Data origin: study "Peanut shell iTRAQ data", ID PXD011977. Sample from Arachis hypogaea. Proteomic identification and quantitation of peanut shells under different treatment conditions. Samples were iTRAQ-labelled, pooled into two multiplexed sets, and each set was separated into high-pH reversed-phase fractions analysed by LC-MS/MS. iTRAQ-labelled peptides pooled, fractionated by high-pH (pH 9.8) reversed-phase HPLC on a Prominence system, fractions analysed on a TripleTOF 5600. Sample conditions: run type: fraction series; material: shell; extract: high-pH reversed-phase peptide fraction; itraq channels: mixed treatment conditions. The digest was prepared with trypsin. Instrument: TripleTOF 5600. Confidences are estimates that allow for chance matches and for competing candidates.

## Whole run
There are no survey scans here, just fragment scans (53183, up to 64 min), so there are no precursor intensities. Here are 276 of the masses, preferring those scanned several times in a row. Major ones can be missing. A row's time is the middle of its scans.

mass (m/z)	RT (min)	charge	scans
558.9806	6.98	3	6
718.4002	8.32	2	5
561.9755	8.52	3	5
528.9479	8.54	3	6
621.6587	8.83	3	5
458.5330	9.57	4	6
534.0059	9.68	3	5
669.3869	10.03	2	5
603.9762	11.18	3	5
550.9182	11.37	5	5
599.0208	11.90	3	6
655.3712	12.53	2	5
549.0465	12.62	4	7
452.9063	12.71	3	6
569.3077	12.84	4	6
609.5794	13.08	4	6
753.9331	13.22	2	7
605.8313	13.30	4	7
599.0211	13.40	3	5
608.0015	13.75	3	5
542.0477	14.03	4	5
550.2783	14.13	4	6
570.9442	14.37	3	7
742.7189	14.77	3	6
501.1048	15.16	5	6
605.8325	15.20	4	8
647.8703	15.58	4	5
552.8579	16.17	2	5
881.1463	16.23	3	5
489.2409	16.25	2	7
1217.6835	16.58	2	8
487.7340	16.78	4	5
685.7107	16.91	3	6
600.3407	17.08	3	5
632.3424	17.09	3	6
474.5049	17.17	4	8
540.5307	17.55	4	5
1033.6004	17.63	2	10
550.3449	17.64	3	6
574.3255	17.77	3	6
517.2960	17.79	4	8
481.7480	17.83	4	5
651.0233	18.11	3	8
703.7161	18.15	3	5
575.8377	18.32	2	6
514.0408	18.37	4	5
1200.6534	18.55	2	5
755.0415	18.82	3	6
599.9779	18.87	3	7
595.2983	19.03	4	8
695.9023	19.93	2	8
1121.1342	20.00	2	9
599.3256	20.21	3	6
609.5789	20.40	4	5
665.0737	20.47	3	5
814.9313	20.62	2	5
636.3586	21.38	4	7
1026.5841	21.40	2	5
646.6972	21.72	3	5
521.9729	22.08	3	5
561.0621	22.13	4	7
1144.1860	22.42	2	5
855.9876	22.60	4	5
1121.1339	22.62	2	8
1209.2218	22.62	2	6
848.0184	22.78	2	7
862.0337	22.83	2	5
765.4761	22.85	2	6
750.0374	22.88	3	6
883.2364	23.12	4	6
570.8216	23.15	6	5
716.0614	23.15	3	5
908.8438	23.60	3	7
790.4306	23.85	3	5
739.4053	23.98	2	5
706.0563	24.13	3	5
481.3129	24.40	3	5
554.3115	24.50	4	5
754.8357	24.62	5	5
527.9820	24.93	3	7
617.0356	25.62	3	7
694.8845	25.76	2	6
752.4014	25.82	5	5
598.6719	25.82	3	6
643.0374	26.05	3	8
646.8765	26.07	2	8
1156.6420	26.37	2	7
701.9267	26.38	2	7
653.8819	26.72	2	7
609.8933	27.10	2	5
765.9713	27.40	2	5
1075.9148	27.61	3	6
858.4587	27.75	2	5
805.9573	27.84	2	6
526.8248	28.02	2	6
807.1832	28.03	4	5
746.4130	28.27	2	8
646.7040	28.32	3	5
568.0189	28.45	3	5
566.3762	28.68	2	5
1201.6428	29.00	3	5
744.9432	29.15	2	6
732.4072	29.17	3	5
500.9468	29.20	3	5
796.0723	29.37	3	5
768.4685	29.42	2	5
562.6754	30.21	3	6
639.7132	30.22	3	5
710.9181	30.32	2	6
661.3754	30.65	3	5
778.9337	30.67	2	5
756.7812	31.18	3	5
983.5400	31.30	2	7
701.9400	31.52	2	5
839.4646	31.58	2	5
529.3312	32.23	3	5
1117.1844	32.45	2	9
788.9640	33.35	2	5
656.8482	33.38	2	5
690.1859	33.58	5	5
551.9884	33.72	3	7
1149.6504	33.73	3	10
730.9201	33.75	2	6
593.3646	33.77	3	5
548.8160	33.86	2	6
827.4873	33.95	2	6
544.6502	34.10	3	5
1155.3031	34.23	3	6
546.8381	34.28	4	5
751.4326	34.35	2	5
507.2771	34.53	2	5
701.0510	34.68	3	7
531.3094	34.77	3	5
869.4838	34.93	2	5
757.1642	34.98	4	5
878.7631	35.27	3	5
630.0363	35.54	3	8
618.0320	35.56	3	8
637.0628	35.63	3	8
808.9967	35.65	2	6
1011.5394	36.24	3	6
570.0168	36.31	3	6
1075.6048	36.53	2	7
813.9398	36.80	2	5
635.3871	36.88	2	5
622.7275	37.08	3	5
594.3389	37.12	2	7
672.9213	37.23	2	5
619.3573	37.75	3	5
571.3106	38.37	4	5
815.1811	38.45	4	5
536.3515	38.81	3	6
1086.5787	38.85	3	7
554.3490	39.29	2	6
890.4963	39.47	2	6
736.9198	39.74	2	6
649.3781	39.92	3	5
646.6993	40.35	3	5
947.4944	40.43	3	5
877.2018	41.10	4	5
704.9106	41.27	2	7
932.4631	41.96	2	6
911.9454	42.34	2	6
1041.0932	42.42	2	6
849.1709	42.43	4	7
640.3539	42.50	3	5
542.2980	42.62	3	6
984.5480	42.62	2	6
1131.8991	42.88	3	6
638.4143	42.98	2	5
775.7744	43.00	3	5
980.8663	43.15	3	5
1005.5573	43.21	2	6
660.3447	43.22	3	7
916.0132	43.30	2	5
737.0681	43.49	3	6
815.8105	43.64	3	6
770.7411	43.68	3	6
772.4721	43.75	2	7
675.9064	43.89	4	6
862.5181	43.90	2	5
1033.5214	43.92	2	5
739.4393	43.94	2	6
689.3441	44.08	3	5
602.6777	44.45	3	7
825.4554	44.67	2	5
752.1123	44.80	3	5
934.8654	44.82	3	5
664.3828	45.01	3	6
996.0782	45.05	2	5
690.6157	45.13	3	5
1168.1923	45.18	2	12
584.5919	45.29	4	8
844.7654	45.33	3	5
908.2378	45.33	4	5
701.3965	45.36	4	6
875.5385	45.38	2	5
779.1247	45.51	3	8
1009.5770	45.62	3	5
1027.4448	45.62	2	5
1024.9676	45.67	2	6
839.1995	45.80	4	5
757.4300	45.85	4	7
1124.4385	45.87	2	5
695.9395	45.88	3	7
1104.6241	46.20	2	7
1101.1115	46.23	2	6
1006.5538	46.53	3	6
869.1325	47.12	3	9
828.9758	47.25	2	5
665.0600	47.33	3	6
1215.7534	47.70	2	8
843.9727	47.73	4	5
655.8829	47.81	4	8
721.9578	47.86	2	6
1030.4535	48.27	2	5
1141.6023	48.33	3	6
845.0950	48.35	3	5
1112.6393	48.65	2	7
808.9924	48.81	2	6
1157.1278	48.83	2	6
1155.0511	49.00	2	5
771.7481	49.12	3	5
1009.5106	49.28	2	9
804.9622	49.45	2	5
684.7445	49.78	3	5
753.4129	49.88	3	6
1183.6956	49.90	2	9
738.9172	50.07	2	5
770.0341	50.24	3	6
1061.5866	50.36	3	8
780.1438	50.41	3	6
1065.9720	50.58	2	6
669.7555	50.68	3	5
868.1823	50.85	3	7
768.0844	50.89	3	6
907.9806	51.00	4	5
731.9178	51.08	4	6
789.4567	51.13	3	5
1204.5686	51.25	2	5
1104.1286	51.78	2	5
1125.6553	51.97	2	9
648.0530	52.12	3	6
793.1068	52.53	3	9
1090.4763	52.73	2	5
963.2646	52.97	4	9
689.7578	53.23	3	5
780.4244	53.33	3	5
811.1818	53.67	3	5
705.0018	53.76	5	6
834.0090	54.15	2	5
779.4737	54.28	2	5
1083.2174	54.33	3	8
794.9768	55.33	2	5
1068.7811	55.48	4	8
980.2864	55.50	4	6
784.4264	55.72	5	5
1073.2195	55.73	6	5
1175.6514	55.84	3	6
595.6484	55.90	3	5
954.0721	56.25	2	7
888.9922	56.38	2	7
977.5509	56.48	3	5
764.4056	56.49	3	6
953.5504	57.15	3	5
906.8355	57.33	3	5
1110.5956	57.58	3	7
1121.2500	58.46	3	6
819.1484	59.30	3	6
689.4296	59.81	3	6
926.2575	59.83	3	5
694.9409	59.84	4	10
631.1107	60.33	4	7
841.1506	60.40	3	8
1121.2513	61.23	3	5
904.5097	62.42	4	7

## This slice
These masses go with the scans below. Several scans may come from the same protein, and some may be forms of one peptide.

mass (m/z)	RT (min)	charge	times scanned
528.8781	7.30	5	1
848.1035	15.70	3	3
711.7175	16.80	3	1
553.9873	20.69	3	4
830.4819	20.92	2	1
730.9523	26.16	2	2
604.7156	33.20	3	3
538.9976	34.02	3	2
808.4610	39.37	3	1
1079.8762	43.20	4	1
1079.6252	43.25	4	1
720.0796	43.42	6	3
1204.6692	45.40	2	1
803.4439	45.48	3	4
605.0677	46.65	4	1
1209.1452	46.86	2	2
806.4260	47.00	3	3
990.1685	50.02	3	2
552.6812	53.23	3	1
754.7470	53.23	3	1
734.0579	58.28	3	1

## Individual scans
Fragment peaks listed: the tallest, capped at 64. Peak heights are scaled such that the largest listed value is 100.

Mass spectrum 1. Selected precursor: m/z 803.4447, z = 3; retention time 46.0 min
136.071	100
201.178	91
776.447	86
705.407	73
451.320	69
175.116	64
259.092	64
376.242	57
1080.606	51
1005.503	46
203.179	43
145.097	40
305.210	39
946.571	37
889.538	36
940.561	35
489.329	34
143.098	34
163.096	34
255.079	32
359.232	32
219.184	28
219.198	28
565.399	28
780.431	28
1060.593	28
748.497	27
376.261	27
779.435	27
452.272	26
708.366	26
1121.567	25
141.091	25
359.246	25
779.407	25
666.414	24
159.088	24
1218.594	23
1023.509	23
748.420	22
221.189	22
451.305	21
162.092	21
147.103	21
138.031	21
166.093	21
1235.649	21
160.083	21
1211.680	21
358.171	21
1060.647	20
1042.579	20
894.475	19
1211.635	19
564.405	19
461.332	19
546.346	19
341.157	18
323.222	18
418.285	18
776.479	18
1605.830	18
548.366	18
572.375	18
Match: [iTRAQ8plex]-ALTN[Deamidated]AIGNLNVQDAYADALR
Est. probability: 99%
Runners-up: none
What each peak is: y1+ (175.116), y3+ (359.246), y6+ (708.366), y7+ (779.407), y10+ (1121.567), b2+ (489.329), b4+ (705.407), b5+ (776.447), b6+ (889.538), b8+ (1060.593), y11-NH3+ (1218.594), b3-H2O+ (572.375), b8-H2O+ (1042.579), a2+ (461.332), cleaved tag (305.210)

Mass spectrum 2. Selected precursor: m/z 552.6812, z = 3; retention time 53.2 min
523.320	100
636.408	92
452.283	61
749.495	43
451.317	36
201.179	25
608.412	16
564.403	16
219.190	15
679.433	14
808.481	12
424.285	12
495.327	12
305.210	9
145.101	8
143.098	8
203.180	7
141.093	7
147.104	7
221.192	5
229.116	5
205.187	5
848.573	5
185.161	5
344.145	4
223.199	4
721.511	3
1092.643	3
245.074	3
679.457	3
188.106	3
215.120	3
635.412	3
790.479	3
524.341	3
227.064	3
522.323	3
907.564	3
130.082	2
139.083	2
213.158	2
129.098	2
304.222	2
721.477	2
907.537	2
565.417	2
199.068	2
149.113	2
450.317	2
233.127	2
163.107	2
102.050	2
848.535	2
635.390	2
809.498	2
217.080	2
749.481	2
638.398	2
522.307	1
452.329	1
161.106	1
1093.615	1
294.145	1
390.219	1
Match: [iTRAQ8plex]-FALLVEDLK[iTRAQ8plex]
Est. probability: 99%
Runners-up: none
What each peak is: y1+ (451.317), y2+ (564.403), y3+ (679.433), y4+ (808.481), y5+ (907.537), b1+ (452.283), b2+ (523.320), b3+ (636.408), b4+ (749.481), b7+ (1092.643), a1+ (424.285), a2+ (495.327), a3+ (608.412), int VED (344.145)

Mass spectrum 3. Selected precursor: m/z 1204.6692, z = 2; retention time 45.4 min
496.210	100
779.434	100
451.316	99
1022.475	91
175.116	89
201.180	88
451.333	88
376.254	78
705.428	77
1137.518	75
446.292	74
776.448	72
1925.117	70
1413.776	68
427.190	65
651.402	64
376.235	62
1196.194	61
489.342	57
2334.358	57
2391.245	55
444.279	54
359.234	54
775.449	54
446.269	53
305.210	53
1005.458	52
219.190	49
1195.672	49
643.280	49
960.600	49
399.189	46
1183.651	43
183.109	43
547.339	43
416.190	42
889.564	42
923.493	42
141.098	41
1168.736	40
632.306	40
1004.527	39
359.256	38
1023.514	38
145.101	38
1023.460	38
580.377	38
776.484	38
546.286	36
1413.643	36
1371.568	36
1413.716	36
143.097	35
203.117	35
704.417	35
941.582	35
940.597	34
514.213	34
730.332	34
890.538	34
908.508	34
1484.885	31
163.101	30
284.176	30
Match: [iTRAQ8plex]-ALTNAIGNLNVQDAYADALR with an M+1 precursor
Est. probability: 30%
Runners-up: none
What each peak is: y1+ (175.116), y3+ (359.234), y9+ (1022.475), b4+ (704.417), b5+ (775.449), y9-NH3+ (1005.458), cleaved tag (305.210), b5+ isotope (776.448)

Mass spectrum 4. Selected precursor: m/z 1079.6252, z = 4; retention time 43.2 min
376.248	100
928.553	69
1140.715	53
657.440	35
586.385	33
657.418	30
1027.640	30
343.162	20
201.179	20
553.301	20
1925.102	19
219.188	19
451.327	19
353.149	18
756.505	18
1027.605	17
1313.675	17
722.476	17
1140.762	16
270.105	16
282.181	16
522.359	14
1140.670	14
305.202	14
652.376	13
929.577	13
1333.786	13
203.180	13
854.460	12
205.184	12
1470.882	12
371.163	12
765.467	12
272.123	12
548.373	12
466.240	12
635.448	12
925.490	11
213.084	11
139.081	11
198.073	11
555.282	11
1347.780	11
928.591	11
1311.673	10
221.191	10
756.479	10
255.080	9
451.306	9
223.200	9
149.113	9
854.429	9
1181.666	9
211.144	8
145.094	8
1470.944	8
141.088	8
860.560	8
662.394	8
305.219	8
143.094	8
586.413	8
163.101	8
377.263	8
Match: [iTRAQ8plex]-APIAVGDVIPDGTLAFLDNDNK[iTRAQ8plex]PQSVSIHSLAK[iTRAQ8plex]
Est. probability: 90%
Runners-up: none
What each peak is: y1+ (451.327), y2+ (522.359), y3+ (635.448), y4+ (722.476), y11+ (1470.882), b1+ (376.248), b3+ (586.385), b4+ (657.418), b5+ (756.505), b7+ (928.553), b8+ (1027.605), b9+ (1140.715), int LDN (343.162), int PDGT (371.163), int PIAVGD (553.301), int PDGTLA (555.282)

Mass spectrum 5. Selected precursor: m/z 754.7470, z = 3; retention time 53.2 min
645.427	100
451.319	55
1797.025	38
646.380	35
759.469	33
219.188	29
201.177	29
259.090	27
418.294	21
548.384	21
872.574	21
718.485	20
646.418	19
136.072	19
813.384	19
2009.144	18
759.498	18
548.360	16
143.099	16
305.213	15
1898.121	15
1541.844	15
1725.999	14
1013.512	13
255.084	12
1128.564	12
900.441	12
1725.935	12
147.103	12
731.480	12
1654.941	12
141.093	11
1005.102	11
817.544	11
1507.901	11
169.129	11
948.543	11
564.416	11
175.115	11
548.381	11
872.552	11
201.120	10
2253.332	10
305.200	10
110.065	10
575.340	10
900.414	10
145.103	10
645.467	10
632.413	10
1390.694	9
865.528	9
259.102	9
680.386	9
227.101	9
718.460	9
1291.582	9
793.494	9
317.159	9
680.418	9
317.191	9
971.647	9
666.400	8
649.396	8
Match: [iTRAQ8plex]-GAAAAIIVYDISSTDSFTR
Est. probability: 90%
Runners-up: none
What each peak is: y7+ (813.384), y8+ (900.414), y11+ (1291.582), b4+ (575.340), b5+ (646.380), b6+ (759.469), b7+ (872.552), cleaved tag (305.213)

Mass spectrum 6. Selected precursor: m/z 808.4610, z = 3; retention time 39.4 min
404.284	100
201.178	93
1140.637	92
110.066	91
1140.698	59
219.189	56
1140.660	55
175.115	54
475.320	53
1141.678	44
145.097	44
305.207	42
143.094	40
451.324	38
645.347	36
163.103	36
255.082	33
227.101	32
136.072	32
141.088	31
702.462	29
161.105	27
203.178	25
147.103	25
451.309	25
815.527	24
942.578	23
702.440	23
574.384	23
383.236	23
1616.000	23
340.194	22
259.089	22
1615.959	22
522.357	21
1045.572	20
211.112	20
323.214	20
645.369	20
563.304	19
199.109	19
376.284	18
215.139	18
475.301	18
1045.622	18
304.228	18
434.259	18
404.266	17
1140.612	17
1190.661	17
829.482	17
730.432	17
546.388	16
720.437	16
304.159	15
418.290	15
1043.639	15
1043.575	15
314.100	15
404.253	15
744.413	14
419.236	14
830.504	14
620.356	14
Match: [iTRAQ8plex]-VAVQLN[Deamidated]DTHPTLAIPELMR
Est. probability: 75%
Runners-up: [iTRAQ8plex]-VAVQLNDTHPTLAIPELMR with an M+1 precursor (20%)
The 1 Da shift has two readings: isotope or deamidation.
What each peak is (best match): y1+ (175.115), y3+ (419.236), y5+ (645.347), y9+ (1043.575), y10+ (1140.637), b1+ (404.284), b2+ (475.320), b3+ (574.384), b4+ (702.440), b5+ (815.527), b7+ (1045.572), a1+ (376.284), a3+ (546.388)

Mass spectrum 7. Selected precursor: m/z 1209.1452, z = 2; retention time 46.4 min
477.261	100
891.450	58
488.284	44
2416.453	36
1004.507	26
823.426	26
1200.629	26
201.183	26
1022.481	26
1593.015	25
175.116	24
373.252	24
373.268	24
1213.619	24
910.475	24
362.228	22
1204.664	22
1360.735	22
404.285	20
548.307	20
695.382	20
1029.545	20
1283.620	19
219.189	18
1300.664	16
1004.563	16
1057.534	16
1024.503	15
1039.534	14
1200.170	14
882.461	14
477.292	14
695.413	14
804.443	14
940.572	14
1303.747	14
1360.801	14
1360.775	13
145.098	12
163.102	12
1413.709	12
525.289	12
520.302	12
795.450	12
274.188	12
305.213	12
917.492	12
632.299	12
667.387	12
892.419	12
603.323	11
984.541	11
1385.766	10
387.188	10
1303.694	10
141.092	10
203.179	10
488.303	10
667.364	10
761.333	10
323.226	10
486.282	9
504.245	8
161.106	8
Match: [iTRAQ8plex]-GDAFQSFGVSLLSSNDDVVR
Est. probability: 99%
Runners-up: none
What each peak is: y1+ (175.116), y2+ (274.188), y3+ (373.252), y4+ (488.284), y9+ (1004.507), y12+ (1303.694), b1+ (362.228), b2+ (477.261), b3+ (548.307), b5+ (823.426), b6+ (910.475), b7+ (1057.534), b9+ (1213.619), b10+ (1300.664), b11+ (1413.709), b7-H2O+ (1039.534), b10-NH3+ (1283.620), a3+ (520.302), a6+ (882.461), cleaved tag (305.213)

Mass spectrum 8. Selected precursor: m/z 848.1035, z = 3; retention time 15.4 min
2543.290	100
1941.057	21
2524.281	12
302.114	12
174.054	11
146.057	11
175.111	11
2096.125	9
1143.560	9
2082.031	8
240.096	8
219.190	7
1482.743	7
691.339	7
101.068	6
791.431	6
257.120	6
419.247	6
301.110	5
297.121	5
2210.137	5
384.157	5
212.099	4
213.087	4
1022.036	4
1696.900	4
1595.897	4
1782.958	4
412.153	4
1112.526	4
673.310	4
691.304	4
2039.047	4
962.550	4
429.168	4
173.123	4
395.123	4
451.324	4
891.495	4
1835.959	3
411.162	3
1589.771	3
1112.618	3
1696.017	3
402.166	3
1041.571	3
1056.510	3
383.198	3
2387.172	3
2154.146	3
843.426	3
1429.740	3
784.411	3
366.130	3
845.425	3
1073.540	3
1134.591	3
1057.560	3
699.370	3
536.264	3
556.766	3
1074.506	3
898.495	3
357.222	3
Match: [iTRAQ8plex]-GETGK[iTRAQ8plex]SDFAMDNDDK[iTRAQ8plex]
Est. probability: 25%
Runners-up: none
What each peak is: y1+ (451.324), y7+ (1112.526), y7++ (556.766)

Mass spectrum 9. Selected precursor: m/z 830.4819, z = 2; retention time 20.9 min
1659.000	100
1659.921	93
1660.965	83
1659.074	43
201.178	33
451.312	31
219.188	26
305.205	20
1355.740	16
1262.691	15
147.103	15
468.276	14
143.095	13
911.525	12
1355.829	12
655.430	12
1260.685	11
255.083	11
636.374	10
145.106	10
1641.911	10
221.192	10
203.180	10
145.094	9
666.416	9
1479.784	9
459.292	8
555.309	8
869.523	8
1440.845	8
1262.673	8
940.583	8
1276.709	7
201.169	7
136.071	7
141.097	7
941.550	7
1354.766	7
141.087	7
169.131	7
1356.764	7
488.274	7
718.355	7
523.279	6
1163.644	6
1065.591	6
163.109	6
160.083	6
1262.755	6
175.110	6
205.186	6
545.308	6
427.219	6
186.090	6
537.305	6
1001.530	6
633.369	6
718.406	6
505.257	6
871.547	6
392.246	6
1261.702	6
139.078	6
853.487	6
Match: [iTRAQ8plex]-MSILSTAGSGK[iTRAQ8plex]
Est. probability: 90%
Runners-up: none
What each peak is: y1+ (451.312), y7+ (911.525), b2+ (523.279), b3+ (636.374), b8+ (1065.591)

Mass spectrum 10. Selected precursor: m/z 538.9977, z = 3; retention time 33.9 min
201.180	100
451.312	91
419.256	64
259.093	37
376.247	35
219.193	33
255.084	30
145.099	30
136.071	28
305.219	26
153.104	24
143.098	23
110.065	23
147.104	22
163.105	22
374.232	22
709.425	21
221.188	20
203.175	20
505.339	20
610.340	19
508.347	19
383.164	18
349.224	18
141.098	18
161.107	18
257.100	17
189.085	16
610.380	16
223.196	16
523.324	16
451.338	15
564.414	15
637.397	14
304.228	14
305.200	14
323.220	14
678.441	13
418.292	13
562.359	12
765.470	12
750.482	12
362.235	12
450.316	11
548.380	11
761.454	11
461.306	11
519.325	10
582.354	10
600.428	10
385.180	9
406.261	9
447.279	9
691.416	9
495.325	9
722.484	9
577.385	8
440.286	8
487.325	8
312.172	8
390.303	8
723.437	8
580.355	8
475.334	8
Match: [iTRAQ8plex]-AFSVLDGIGK[iTRAQ8plex]
Est. probability: 99%
Runners-up: none
What each peak is: y1+ (451.312), y2+ (508.347), y4+ (678.441), b1+ (376.247), b2+ (523.324), b3+ (610.340), b4+ (709.425), b4-H2O+ (691.416), a2+ (495.325), a3+ (582.354)

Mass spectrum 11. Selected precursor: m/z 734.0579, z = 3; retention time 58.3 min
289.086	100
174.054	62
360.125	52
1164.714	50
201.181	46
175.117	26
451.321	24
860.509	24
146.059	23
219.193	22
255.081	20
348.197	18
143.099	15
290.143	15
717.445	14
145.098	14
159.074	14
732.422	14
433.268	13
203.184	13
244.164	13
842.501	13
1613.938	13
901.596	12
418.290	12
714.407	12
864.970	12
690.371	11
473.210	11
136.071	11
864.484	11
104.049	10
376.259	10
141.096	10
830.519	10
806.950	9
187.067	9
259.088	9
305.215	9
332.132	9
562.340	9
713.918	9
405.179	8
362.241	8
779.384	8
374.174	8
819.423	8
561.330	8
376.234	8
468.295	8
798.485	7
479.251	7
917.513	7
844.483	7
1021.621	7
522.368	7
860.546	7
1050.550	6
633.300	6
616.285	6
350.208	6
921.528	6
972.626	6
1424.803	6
Match: [Acetyl]-MDAIDSVFDPLREFAK[iTRAQ8plex]
Est. probability: 90%
Runners-up: none
What each peak is: y1+ (451.321), y7+ (1164.714), b2+ (289.086), b3+ (360.125), b4+ (473.210), a3+ (332.132), cleaved tag (305.215)

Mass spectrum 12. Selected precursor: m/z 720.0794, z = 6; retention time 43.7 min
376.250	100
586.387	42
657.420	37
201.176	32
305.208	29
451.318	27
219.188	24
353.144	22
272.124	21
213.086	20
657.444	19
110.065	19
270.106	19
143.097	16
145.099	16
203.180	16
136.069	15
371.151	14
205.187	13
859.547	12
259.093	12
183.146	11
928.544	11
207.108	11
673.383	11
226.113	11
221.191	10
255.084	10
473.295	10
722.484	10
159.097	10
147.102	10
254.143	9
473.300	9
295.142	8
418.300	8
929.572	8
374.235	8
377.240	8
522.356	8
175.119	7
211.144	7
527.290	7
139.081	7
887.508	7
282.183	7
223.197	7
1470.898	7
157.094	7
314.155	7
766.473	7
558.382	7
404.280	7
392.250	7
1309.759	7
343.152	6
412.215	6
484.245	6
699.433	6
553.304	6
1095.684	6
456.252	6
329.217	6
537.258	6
Same neutral mass as scan 4, at another charge and at about the same time. Shared peaks include scan 4's b1+, b3+, b4+, b7+, y1+, y2+ and y4+.
Match: [iTRAQ8plex]-APIAVGDVIPDGTLAFLDNDNK[iTRAQ8plex]PQSVSIHSLAK[iTRAQ8plex]
Est. probability: 90%
Runners-up: none
What each peak is: y1+ (451.318), y2+ (522.356), y4+ (722.484), y5+ (859.547), b1+ (376.250), b2+ (473.300), b3+ (586.387), b4+ (657.420), b7+ (928.544), a3+ (558.382), int VGD (272.124), int PIA (282.183)

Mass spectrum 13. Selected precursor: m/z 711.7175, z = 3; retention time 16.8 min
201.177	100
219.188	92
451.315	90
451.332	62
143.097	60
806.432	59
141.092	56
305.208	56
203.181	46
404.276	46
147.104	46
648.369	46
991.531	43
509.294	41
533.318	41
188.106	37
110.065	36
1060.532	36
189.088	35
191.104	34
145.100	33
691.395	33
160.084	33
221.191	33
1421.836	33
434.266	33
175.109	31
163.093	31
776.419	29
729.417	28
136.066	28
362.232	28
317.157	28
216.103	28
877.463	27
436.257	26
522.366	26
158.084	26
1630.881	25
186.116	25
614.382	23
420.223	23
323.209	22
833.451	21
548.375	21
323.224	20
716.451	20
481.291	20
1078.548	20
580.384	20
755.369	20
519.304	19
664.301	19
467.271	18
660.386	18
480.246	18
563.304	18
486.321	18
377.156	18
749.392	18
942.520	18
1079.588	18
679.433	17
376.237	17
Match: [iTRAQ8plex]-VEDTGANSINVDYK[iTRAQ8plex]
Est. probability: 99%
Runners-up: none
What each peak is: y1+ (451.315), y2+ (614.382), y3+ (729.417), y5+ (942.520), b1+ (404.276), b2+ (533.318), b4+ (749.392), b5+ (806.432), b6+ (877.463), b8+ (1078.548), y6-H2O++ (519.304), y7-NH3++ (563.304), b8-H2O+ (1060.532)

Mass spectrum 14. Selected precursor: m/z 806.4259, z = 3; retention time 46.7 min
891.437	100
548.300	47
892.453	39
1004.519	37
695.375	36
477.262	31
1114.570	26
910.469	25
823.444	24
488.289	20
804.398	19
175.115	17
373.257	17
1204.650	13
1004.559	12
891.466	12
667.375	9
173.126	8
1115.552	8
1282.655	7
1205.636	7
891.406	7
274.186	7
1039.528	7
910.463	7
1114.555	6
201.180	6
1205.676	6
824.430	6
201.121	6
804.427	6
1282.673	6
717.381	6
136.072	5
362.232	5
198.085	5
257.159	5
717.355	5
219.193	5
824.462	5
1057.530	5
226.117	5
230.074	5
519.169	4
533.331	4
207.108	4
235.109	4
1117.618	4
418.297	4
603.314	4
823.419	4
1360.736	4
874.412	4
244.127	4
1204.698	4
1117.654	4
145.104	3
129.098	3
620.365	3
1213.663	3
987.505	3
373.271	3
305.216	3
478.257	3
The same neutral mass as scan 7, at another charge and at about the same time. Shared peaks include that scan's b3+, b5+, b6+, b7+, y2+, y3+, y4+ and y9+.
Match: [iTRAQ8plex]-GDAFQSFGVSLLSSNDDVVR
Est. probability: 99%
Runners-up: none
What each peak is: y2+ (274.186), y3+ (373.257), y4+ (488.289), y5+ (603.314), y6+ (717.355), y7+ (804.398), y8+ (891.406), y9+ (1004.519), b1+ (362.232), b2+ (477.262), b3+ (548.300), b4+ (695.375), b5+ (823.419), b6+ (910.463), b7+ (1057.530), b8+ (1114.555), y2-NH3+ (257.159), b6-H2O+ (892.453), b7-H2O+ (1039.528), b10-H2O+ (1282.655), a4+ (667.375), int SF (235.109), cleaved tag (305.216), b8+ isotope (1115.552)

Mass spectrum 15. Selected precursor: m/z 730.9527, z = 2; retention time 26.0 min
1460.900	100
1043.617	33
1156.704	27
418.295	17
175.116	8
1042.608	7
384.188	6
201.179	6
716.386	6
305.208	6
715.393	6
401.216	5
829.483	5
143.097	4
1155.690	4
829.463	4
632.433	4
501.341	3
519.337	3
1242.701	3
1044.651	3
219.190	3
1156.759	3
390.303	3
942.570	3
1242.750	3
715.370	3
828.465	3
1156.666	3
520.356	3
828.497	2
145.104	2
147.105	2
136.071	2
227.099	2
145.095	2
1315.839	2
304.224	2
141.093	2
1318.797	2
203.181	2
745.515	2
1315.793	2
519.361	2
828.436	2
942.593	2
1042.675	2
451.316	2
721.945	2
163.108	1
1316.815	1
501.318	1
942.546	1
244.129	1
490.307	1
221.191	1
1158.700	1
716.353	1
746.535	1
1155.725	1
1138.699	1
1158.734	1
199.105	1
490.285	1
Match: [iTRAQ8plex]-ITIIGGSIPER with an M+1 precursor
Est. probability: 70%
Runners-up: none
What each peak is: y1+ (175.116), y3+ (401.216), y7+ (715.370), y8+ (828.465), y10+ (1042.608), b1+ (418.295), b2+ (519.337), b3+ (632.433), b4+ (745.515), b9+ (1156.704), y3-NH3+ (384.188), b2-H2O+ (501.341), b9-H2O+ (1138.699), a1+ (390.303), y8+ isotope (829.463), y10+ isotope (1043.617)

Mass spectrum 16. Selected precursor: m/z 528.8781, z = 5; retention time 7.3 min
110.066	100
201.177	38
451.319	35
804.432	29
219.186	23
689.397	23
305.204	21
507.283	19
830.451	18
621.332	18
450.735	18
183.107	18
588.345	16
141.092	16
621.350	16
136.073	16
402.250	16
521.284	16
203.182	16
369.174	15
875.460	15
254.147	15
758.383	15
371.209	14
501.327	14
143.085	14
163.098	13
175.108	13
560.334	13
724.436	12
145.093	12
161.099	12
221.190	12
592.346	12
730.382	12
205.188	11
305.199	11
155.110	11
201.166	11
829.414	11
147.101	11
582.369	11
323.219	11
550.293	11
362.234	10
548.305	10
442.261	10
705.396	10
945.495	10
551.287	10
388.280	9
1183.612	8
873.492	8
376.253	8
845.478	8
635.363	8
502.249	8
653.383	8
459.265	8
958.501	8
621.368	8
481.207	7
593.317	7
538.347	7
Match: [iTRAQ8plex]-MGGAHAALMHQQNQHAAMK[iTRAQ8plex]
Est. probability: 99%
Runners-up: none
What each peak is: y1+ (451.319), y2+ (582.369), y3+ (653.383), y4+ (724.436), b3+ (550.293), b4+ (621.332), b5+ (758.383), b6+ (829.414), b7++ (450.735), b8++ (507.283)

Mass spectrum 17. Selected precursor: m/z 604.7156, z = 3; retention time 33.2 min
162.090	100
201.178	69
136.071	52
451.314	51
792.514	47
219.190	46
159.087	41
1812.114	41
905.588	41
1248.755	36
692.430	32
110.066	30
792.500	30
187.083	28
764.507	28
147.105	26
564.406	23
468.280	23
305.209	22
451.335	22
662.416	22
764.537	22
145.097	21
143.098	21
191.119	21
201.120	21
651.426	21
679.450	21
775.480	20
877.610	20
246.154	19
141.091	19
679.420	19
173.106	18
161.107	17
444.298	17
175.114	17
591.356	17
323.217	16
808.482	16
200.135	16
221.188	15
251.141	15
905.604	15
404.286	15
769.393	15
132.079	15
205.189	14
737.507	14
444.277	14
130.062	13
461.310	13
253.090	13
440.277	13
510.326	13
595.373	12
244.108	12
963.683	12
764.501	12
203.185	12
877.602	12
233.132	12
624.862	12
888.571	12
Compared with scan 2, this peptide measures about 156.10 Da heavier. Shared peaks include that scan's y1+, y2+ and y4+. Shifted by that mass: scan 2's b2+ to 679.420 (b3+ here), b3+ to 792.500 (b4+ here), b4+ to 905.588 (b5+ here).
Match: [iTRAQ8plex]-RFALLVEDLK[iTRAQ8plex]
Est. probability: 99%
Runners-up: none
What each peak is: y1+ (451.314), y2+ (564.406), y4+ (808.482), b1+ (461.310), b3+ (679.420), b4+ (792.500), b5+ (905.588), b8++ (624.862), b2-NH3+ (591.356), b4-NH3+ (775.480), b5-NH3+ (888.571), b5-H2O++ (444.298), a3+ (651.426), a4+ (764.507), precursor+ (1812.114)

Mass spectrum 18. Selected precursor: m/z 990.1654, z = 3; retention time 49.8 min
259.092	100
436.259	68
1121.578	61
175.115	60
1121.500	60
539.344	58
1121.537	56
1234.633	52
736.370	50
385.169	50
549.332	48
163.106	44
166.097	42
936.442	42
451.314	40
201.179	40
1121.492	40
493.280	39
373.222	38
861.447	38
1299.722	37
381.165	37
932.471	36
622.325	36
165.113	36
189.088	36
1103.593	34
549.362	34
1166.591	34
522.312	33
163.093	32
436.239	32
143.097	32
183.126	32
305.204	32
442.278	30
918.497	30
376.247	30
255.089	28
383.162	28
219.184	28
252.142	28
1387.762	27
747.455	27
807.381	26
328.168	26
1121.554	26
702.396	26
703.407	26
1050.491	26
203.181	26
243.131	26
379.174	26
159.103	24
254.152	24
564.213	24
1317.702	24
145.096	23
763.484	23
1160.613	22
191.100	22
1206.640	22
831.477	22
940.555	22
Match: [iTRAQ8plex]-GMENAENAILSGC[Carbamidomethyl]SAGGLAAILNC[Carbamidomethyl]DR
Est. probability: 90%
Runners-up: none
What each peak is: y4+ (564.213), y7+ (861.447), y8+ (932.471), b2+ (493.280), b3+ (622.325), b4+ (736.370), b6+ (936.442), b7+ (1050.491), b8+ (1121.537), b9+ (1234.633)

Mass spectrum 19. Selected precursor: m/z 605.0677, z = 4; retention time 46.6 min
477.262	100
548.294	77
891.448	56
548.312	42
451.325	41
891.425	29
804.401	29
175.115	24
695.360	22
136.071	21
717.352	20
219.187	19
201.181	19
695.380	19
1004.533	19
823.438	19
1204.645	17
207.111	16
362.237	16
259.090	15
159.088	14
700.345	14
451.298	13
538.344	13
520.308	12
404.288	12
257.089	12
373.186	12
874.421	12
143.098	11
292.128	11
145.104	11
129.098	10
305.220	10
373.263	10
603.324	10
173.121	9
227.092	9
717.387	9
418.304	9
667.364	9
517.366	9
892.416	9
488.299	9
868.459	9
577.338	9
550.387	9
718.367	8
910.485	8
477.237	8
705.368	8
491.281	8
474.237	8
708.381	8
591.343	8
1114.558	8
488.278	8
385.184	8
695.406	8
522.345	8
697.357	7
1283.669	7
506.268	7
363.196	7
The same neutral mass as scan 14, at another charge and at about the same time. Recurring here: scan 14's b3+, b4+, b5+, b8+, y3+, y4+, y6+ and y8+.
Match: [iTRAQ8plex]-GDAFQSFGVSLLSSNDDVVR
Est. probability: 99%
Runners-up: none
What each peak is: y3+ (373.263), y4+ (488.278), y6+ (717.352), y8+ (891.425), b1+ (362.237), b2+ (477.262), b3+ (548.294), b4+ (695.360), b5+ (823.438), b8+ (1114.558), a3+ (520.308), int SFG (292.128)

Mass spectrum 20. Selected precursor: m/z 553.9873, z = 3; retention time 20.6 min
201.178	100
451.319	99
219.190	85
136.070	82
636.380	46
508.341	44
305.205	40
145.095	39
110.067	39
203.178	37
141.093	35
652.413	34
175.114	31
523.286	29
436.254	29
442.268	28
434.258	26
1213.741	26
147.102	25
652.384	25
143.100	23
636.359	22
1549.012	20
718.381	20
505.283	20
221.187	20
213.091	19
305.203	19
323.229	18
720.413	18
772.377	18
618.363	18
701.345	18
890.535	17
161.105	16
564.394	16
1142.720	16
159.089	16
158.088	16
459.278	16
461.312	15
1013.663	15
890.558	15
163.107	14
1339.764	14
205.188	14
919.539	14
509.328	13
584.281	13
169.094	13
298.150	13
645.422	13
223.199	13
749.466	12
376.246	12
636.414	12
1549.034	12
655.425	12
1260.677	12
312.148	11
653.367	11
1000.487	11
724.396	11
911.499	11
Same neutral mass as scan 9, at another charge and at about the same time. Shared peaks include scan 9's b2+, b3+ and y1+.
Match: [iTRAQ8plex]-MSILSTAGSGK[iTRAQ8plex]
Est. probability: 99%
Runners-up: none
What each peak is: y1+ (451.319), y2+ (508.341), y4+ (652.384), y7+ (911.499), b1+ (436.254), b2+ (523.286), b3+ (636.359), b4+ (749.466), b2-H2O+ (505.283), b3-H2O+ (618.363), b6-H2O+ (919.539)

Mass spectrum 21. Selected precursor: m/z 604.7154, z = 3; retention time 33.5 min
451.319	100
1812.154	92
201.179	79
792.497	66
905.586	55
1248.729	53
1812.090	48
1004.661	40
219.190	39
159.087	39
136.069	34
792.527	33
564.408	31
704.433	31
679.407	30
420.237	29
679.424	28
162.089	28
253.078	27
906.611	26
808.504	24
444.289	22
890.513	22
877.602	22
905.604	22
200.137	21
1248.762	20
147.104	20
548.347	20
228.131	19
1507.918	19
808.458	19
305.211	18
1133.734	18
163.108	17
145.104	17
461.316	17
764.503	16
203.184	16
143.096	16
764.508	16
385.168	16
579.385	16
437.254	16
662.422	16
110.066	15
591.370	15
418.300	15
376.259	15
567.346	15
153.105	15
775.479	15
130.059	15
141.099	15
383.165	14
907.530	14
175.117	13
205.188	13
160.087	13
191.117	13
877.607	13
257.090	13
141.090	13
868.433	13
The same precursor as scan 17 and at about the same time. The peaks in common include scan 17's b1+, b3+, b4+, b5+, y1+ and y2+.
Match: [iTRAQ8plex]-RFALLVEDLK[iTRAQ8plex]
Est. probability: 99%
Runners-up: none
What each peak is: y1+ (451.319), y2+ (564.408), y4+ (808.458), y5+ (907.530), b1+ (461.316), b3+ (679.424), b4+ (792.497), b5+ (905.586), b6+ (1004.661), b7++ (567.346), b8+ (1248.729), y5-NH3+ (890.513), b4-NH3+ (775.479), b5-H2O++ (444.289), a4+ (764.508), cleaved tag (305.211)

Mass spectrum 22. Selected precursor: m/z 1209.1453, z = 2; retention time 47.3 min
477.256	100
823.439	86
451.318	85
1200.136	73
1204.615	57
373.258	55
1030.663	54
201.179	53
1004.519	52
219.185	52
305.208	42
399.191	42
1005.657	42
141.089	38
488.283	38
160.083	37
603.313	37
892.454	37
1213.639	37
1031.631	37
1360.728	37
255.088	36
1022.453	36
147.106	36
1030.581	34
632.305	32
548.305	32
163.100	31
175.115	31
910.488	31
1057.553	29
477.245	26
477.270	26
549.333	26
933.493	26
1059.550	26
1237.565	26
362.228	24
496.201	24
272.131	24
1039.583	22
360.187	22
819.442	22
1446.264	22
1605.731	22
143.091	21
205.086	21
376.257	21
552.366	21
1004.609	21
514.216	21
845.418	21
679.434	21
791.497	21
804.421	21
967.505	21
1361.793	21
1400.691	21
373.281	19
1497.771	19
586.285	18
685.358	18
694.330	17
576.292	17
The same precursor as scan 7. Recurring here: that scan's b2+, b3+, b5+, b7+, b9+, y3+, y4+ and y9+.
Match: [iTRAQ8plex]-GDAFQSFGVSLLSSNDDVVR
Est. probability: 99%
Runners-up: none
What each peak is: y3+ (373.258), y4+ (488.283), y5+ (603.313), y9+ (1004.519), y11+ (1204.615), y13+ (1360.728), b1+ (362.228), b2+ (477.256), b3+ (548.305), b5+ (823.439), b7+ (1057.553), b9+ (1213.639), y5-NH3+ (586.285), b6-H2O+ (892.454), precursor-H2O++ (1200.136)

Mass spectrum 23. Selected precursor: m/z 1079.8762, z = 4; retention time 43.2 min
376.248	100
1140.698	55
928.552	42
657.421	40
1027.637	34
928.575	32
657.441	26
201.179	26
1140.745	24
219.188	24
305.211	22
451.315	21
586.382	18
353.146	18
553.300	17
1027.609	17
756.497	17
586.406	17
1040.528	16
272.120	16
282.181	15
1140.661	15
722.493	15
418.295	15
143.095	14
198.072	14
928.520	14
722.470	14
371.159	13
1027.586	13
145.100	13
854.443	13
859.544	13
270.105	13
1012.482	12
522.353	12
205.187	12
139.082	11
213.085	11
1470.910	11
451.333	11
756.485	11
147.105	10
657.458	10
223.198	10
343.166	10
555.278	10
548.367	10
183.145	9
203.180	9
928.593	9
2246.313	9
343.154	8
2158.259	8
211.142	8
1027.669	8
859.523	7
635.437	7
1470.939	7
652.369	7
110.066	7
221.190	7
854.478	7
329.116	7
Match: [iTRAQ8plex]-APIAVGDVIPDGTLAFLDNDNK[iTRAQ8plex]PQSVSIHSLAK[iTRAQ8plex] with an M+1 precursor
Est. probability: 50%
Runners-up: [iTRAQ8plex]-APIAVGDVIPDGTLAFLDN[Deamidated]DNK[iTRAQ8plex]PQSVSIHSLAK[iTRAQ8plex] (15%); [iTRAQ8plex]-APIAVGDVIPDGTLAFLDNDN[Deamidated]K[iTRAQ8plex]PQSVSIHSLAK[iTRAQ8plex] (15%)
What each peak is (best match): y1+ (451.315), y2+ (522.353), y3+ (635.437), y4+ (722.470), y5+ (859.523), y15+ (2246.313), b1+ (376.248), b3+ (586.382), b4+ (657.421), b5+ (756.497), b7+ (928.552), b8+ (1027.609), b9+ (1140.698), int PDG (270.105), int PIA (282.181), int PIAVGD (553.300), int PDGTLA (555.278), cleaved tag (305.211)

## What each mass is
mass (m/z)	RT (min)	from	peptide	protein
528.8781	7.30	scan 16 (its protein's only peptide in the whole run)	[iTRAQ8plex]-MGGAHAALMHQQNQHAAMK[iTRAQ8plex]	RRM domain-containing protein (A0A445EPN4) (rests on one peptide)
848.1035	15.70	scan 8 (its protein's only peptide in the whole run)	[iTRAQ8plex]-GETGK[iTRAQ8plex]SDFAMDNDDK[iTRAQ8plex] (only a guess)	DUF7815 domain-containing protein (A0A444ZVE1), if the peptide is right (rests on one peptide)
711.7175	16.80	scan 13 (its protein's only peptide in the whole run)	[iTRAQ8plex]-VEDTGANSINVDYK[iTRAQ8plex]	Protein-tyrosine-phosphatase MKP1 (A0A445DAD6) (rests on one peptide)
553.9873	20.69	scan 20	[iTRAQ8plex]-MSILSTAGSGK[iTRAQ8plex]	Alpha-1,4 glucan phosphorylase (A0A445AN05)
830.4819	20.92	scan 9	[iTRAQ8plex]-MSILSTAGSGK[iTRAQ8plex]	Alpha-1,4 glucan phosphorylase (A0A445AN05)
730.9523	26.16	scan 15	[iTRAQ8plex]-ITIIGGSIPER with an M+1 precursor (uncertain)	CN hydrolase domain-containing protein (A0A445B273), if the peptide is right
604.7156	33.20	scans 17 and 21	[iTRAQ8plex]-RFALLVEDLK[iTRAQ8plex]	Glutaredoxin-dependent peroxiredoxin (Q06H32)
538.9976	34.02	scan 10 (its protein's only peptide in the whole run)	[iTRAQ8plex]-AFSVLDGIGK[iTRAQ8plex]	ABC1 atypical kinase-like domain-containing protein (A0A445DS56) (rests on one peptide)
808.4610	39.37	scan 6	[iTRAQ8plex]-VAVQLN[Deamidated]DTHPTLAIPELMR (uncertain)	Alpha-1,4 glucan phosphorylase (A0A445AN05)
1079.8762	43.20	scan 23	[iTRAQ8plex]-APIAVGDVIPDGTLAFLDNDNK[iTRAQ8plex]PQSVSIHSLAK[iTRAQ8plex] with an M+1 precursor (modification uncertain)	Glutaredoxin-dependent peroxiredoxin (Q06H32)
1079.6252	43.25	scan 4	[iTRAQ8plex]-APIAVGDVIPDGTLAFLDNDNK[iTRAQ8plex]PQSVSIHSLAK[iTRAQ8plex]	Glutaredoxin-dependent peroxiredoxin (Q06H32)
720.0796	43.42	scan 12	[iTRAQ8plex]-APIAVGDVIPDGTLAFLDNDNK[iTRAQ8plex]PQSVSIHSLAK[iTRAQ8plex]	Glutaredoxin-dependent peroxiredoxin (Q06H32)
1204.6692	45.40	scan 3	[iTRAQ8plex]-ALTNAIGNLNVQDAYADALR with an M+1 precursor (only a guess)	Alpha-1,4 glucan phosphorylase (A0A445AN05), if the peptide is right
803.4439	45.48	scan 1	[iTRAQ8plex]-ALTN[Deamidated]AIGNLNVQDAYADALR	Alpha-1,4 glucan phosphorylase (A0A445AN05)
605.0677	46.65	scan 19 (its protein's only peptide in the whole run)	[iTRAQ8plex]-GDAFQSFGVSLLSSNDDVVR	Pyrroline-5-carboxylate reductase (A0A445CM34) (rests on one peptide)
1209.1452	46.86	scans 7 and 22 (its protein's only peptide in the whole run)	[iTRAQ8plex]-GDAFQSFGVSLLSSNDDVVR	Pyrroline-5-carboxylate reductase (A0A445CM34) (rests on one peptide)
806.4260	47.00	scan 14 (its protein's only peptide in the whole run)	[iTRAQ8plex]-GDAFQSFGVSLLSSNDDVVR	Pyrroline-5-carboxylate reductase (A0A445CM34) (rests on one peptide)
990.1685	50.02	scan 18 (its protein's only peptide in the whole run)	[iTRAQ8plex]-GMENAENAILSGC[Carbamidomethyl]SAGGLAAILNC[Carbamidomethyl]DR	Pectin acetylesterase (A0A444WW60) (rests on one peptide)
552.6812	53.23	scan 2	[iTRAQ8plex]-FALLVEDLK[iTRAQ8plex]	Glutaredoxin-dependent peroxiredoxin (Q06H32)
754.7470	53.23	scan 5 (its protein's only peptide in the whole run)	[iTRAQ8plex]-GAAAAIIVYDISSTDSFTR	Ras-related protein RHN1 (A0A445C6P6) (rests on one peptide)
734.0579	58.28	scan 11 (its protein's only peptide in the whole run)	[Acetyl]-MDAIDSVFDPLREFAK[iTRAQ8plex]	Protein transport protein subunit gamma (A0A445EA20) (rests on one peptide)

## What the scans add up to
- Scans 1, 6, 9 and 20: 3 peptides of Alpha-1,4 glucan phosphorylase (Ahy_B01g051884, A0A445AN05). These scans cover residues 106-125, 344-362 and 817-827 of its 850 residues. Scan 3 may belong here too.
- Scans 2, 4, 12, 17, 21 and 23: 3 peptides of Glutaredoxin-dependent peroxiredoxin (Ahy_B05g074802, Q06H32). These scans cover residues 2-34 and 129-138 of its 162 residues.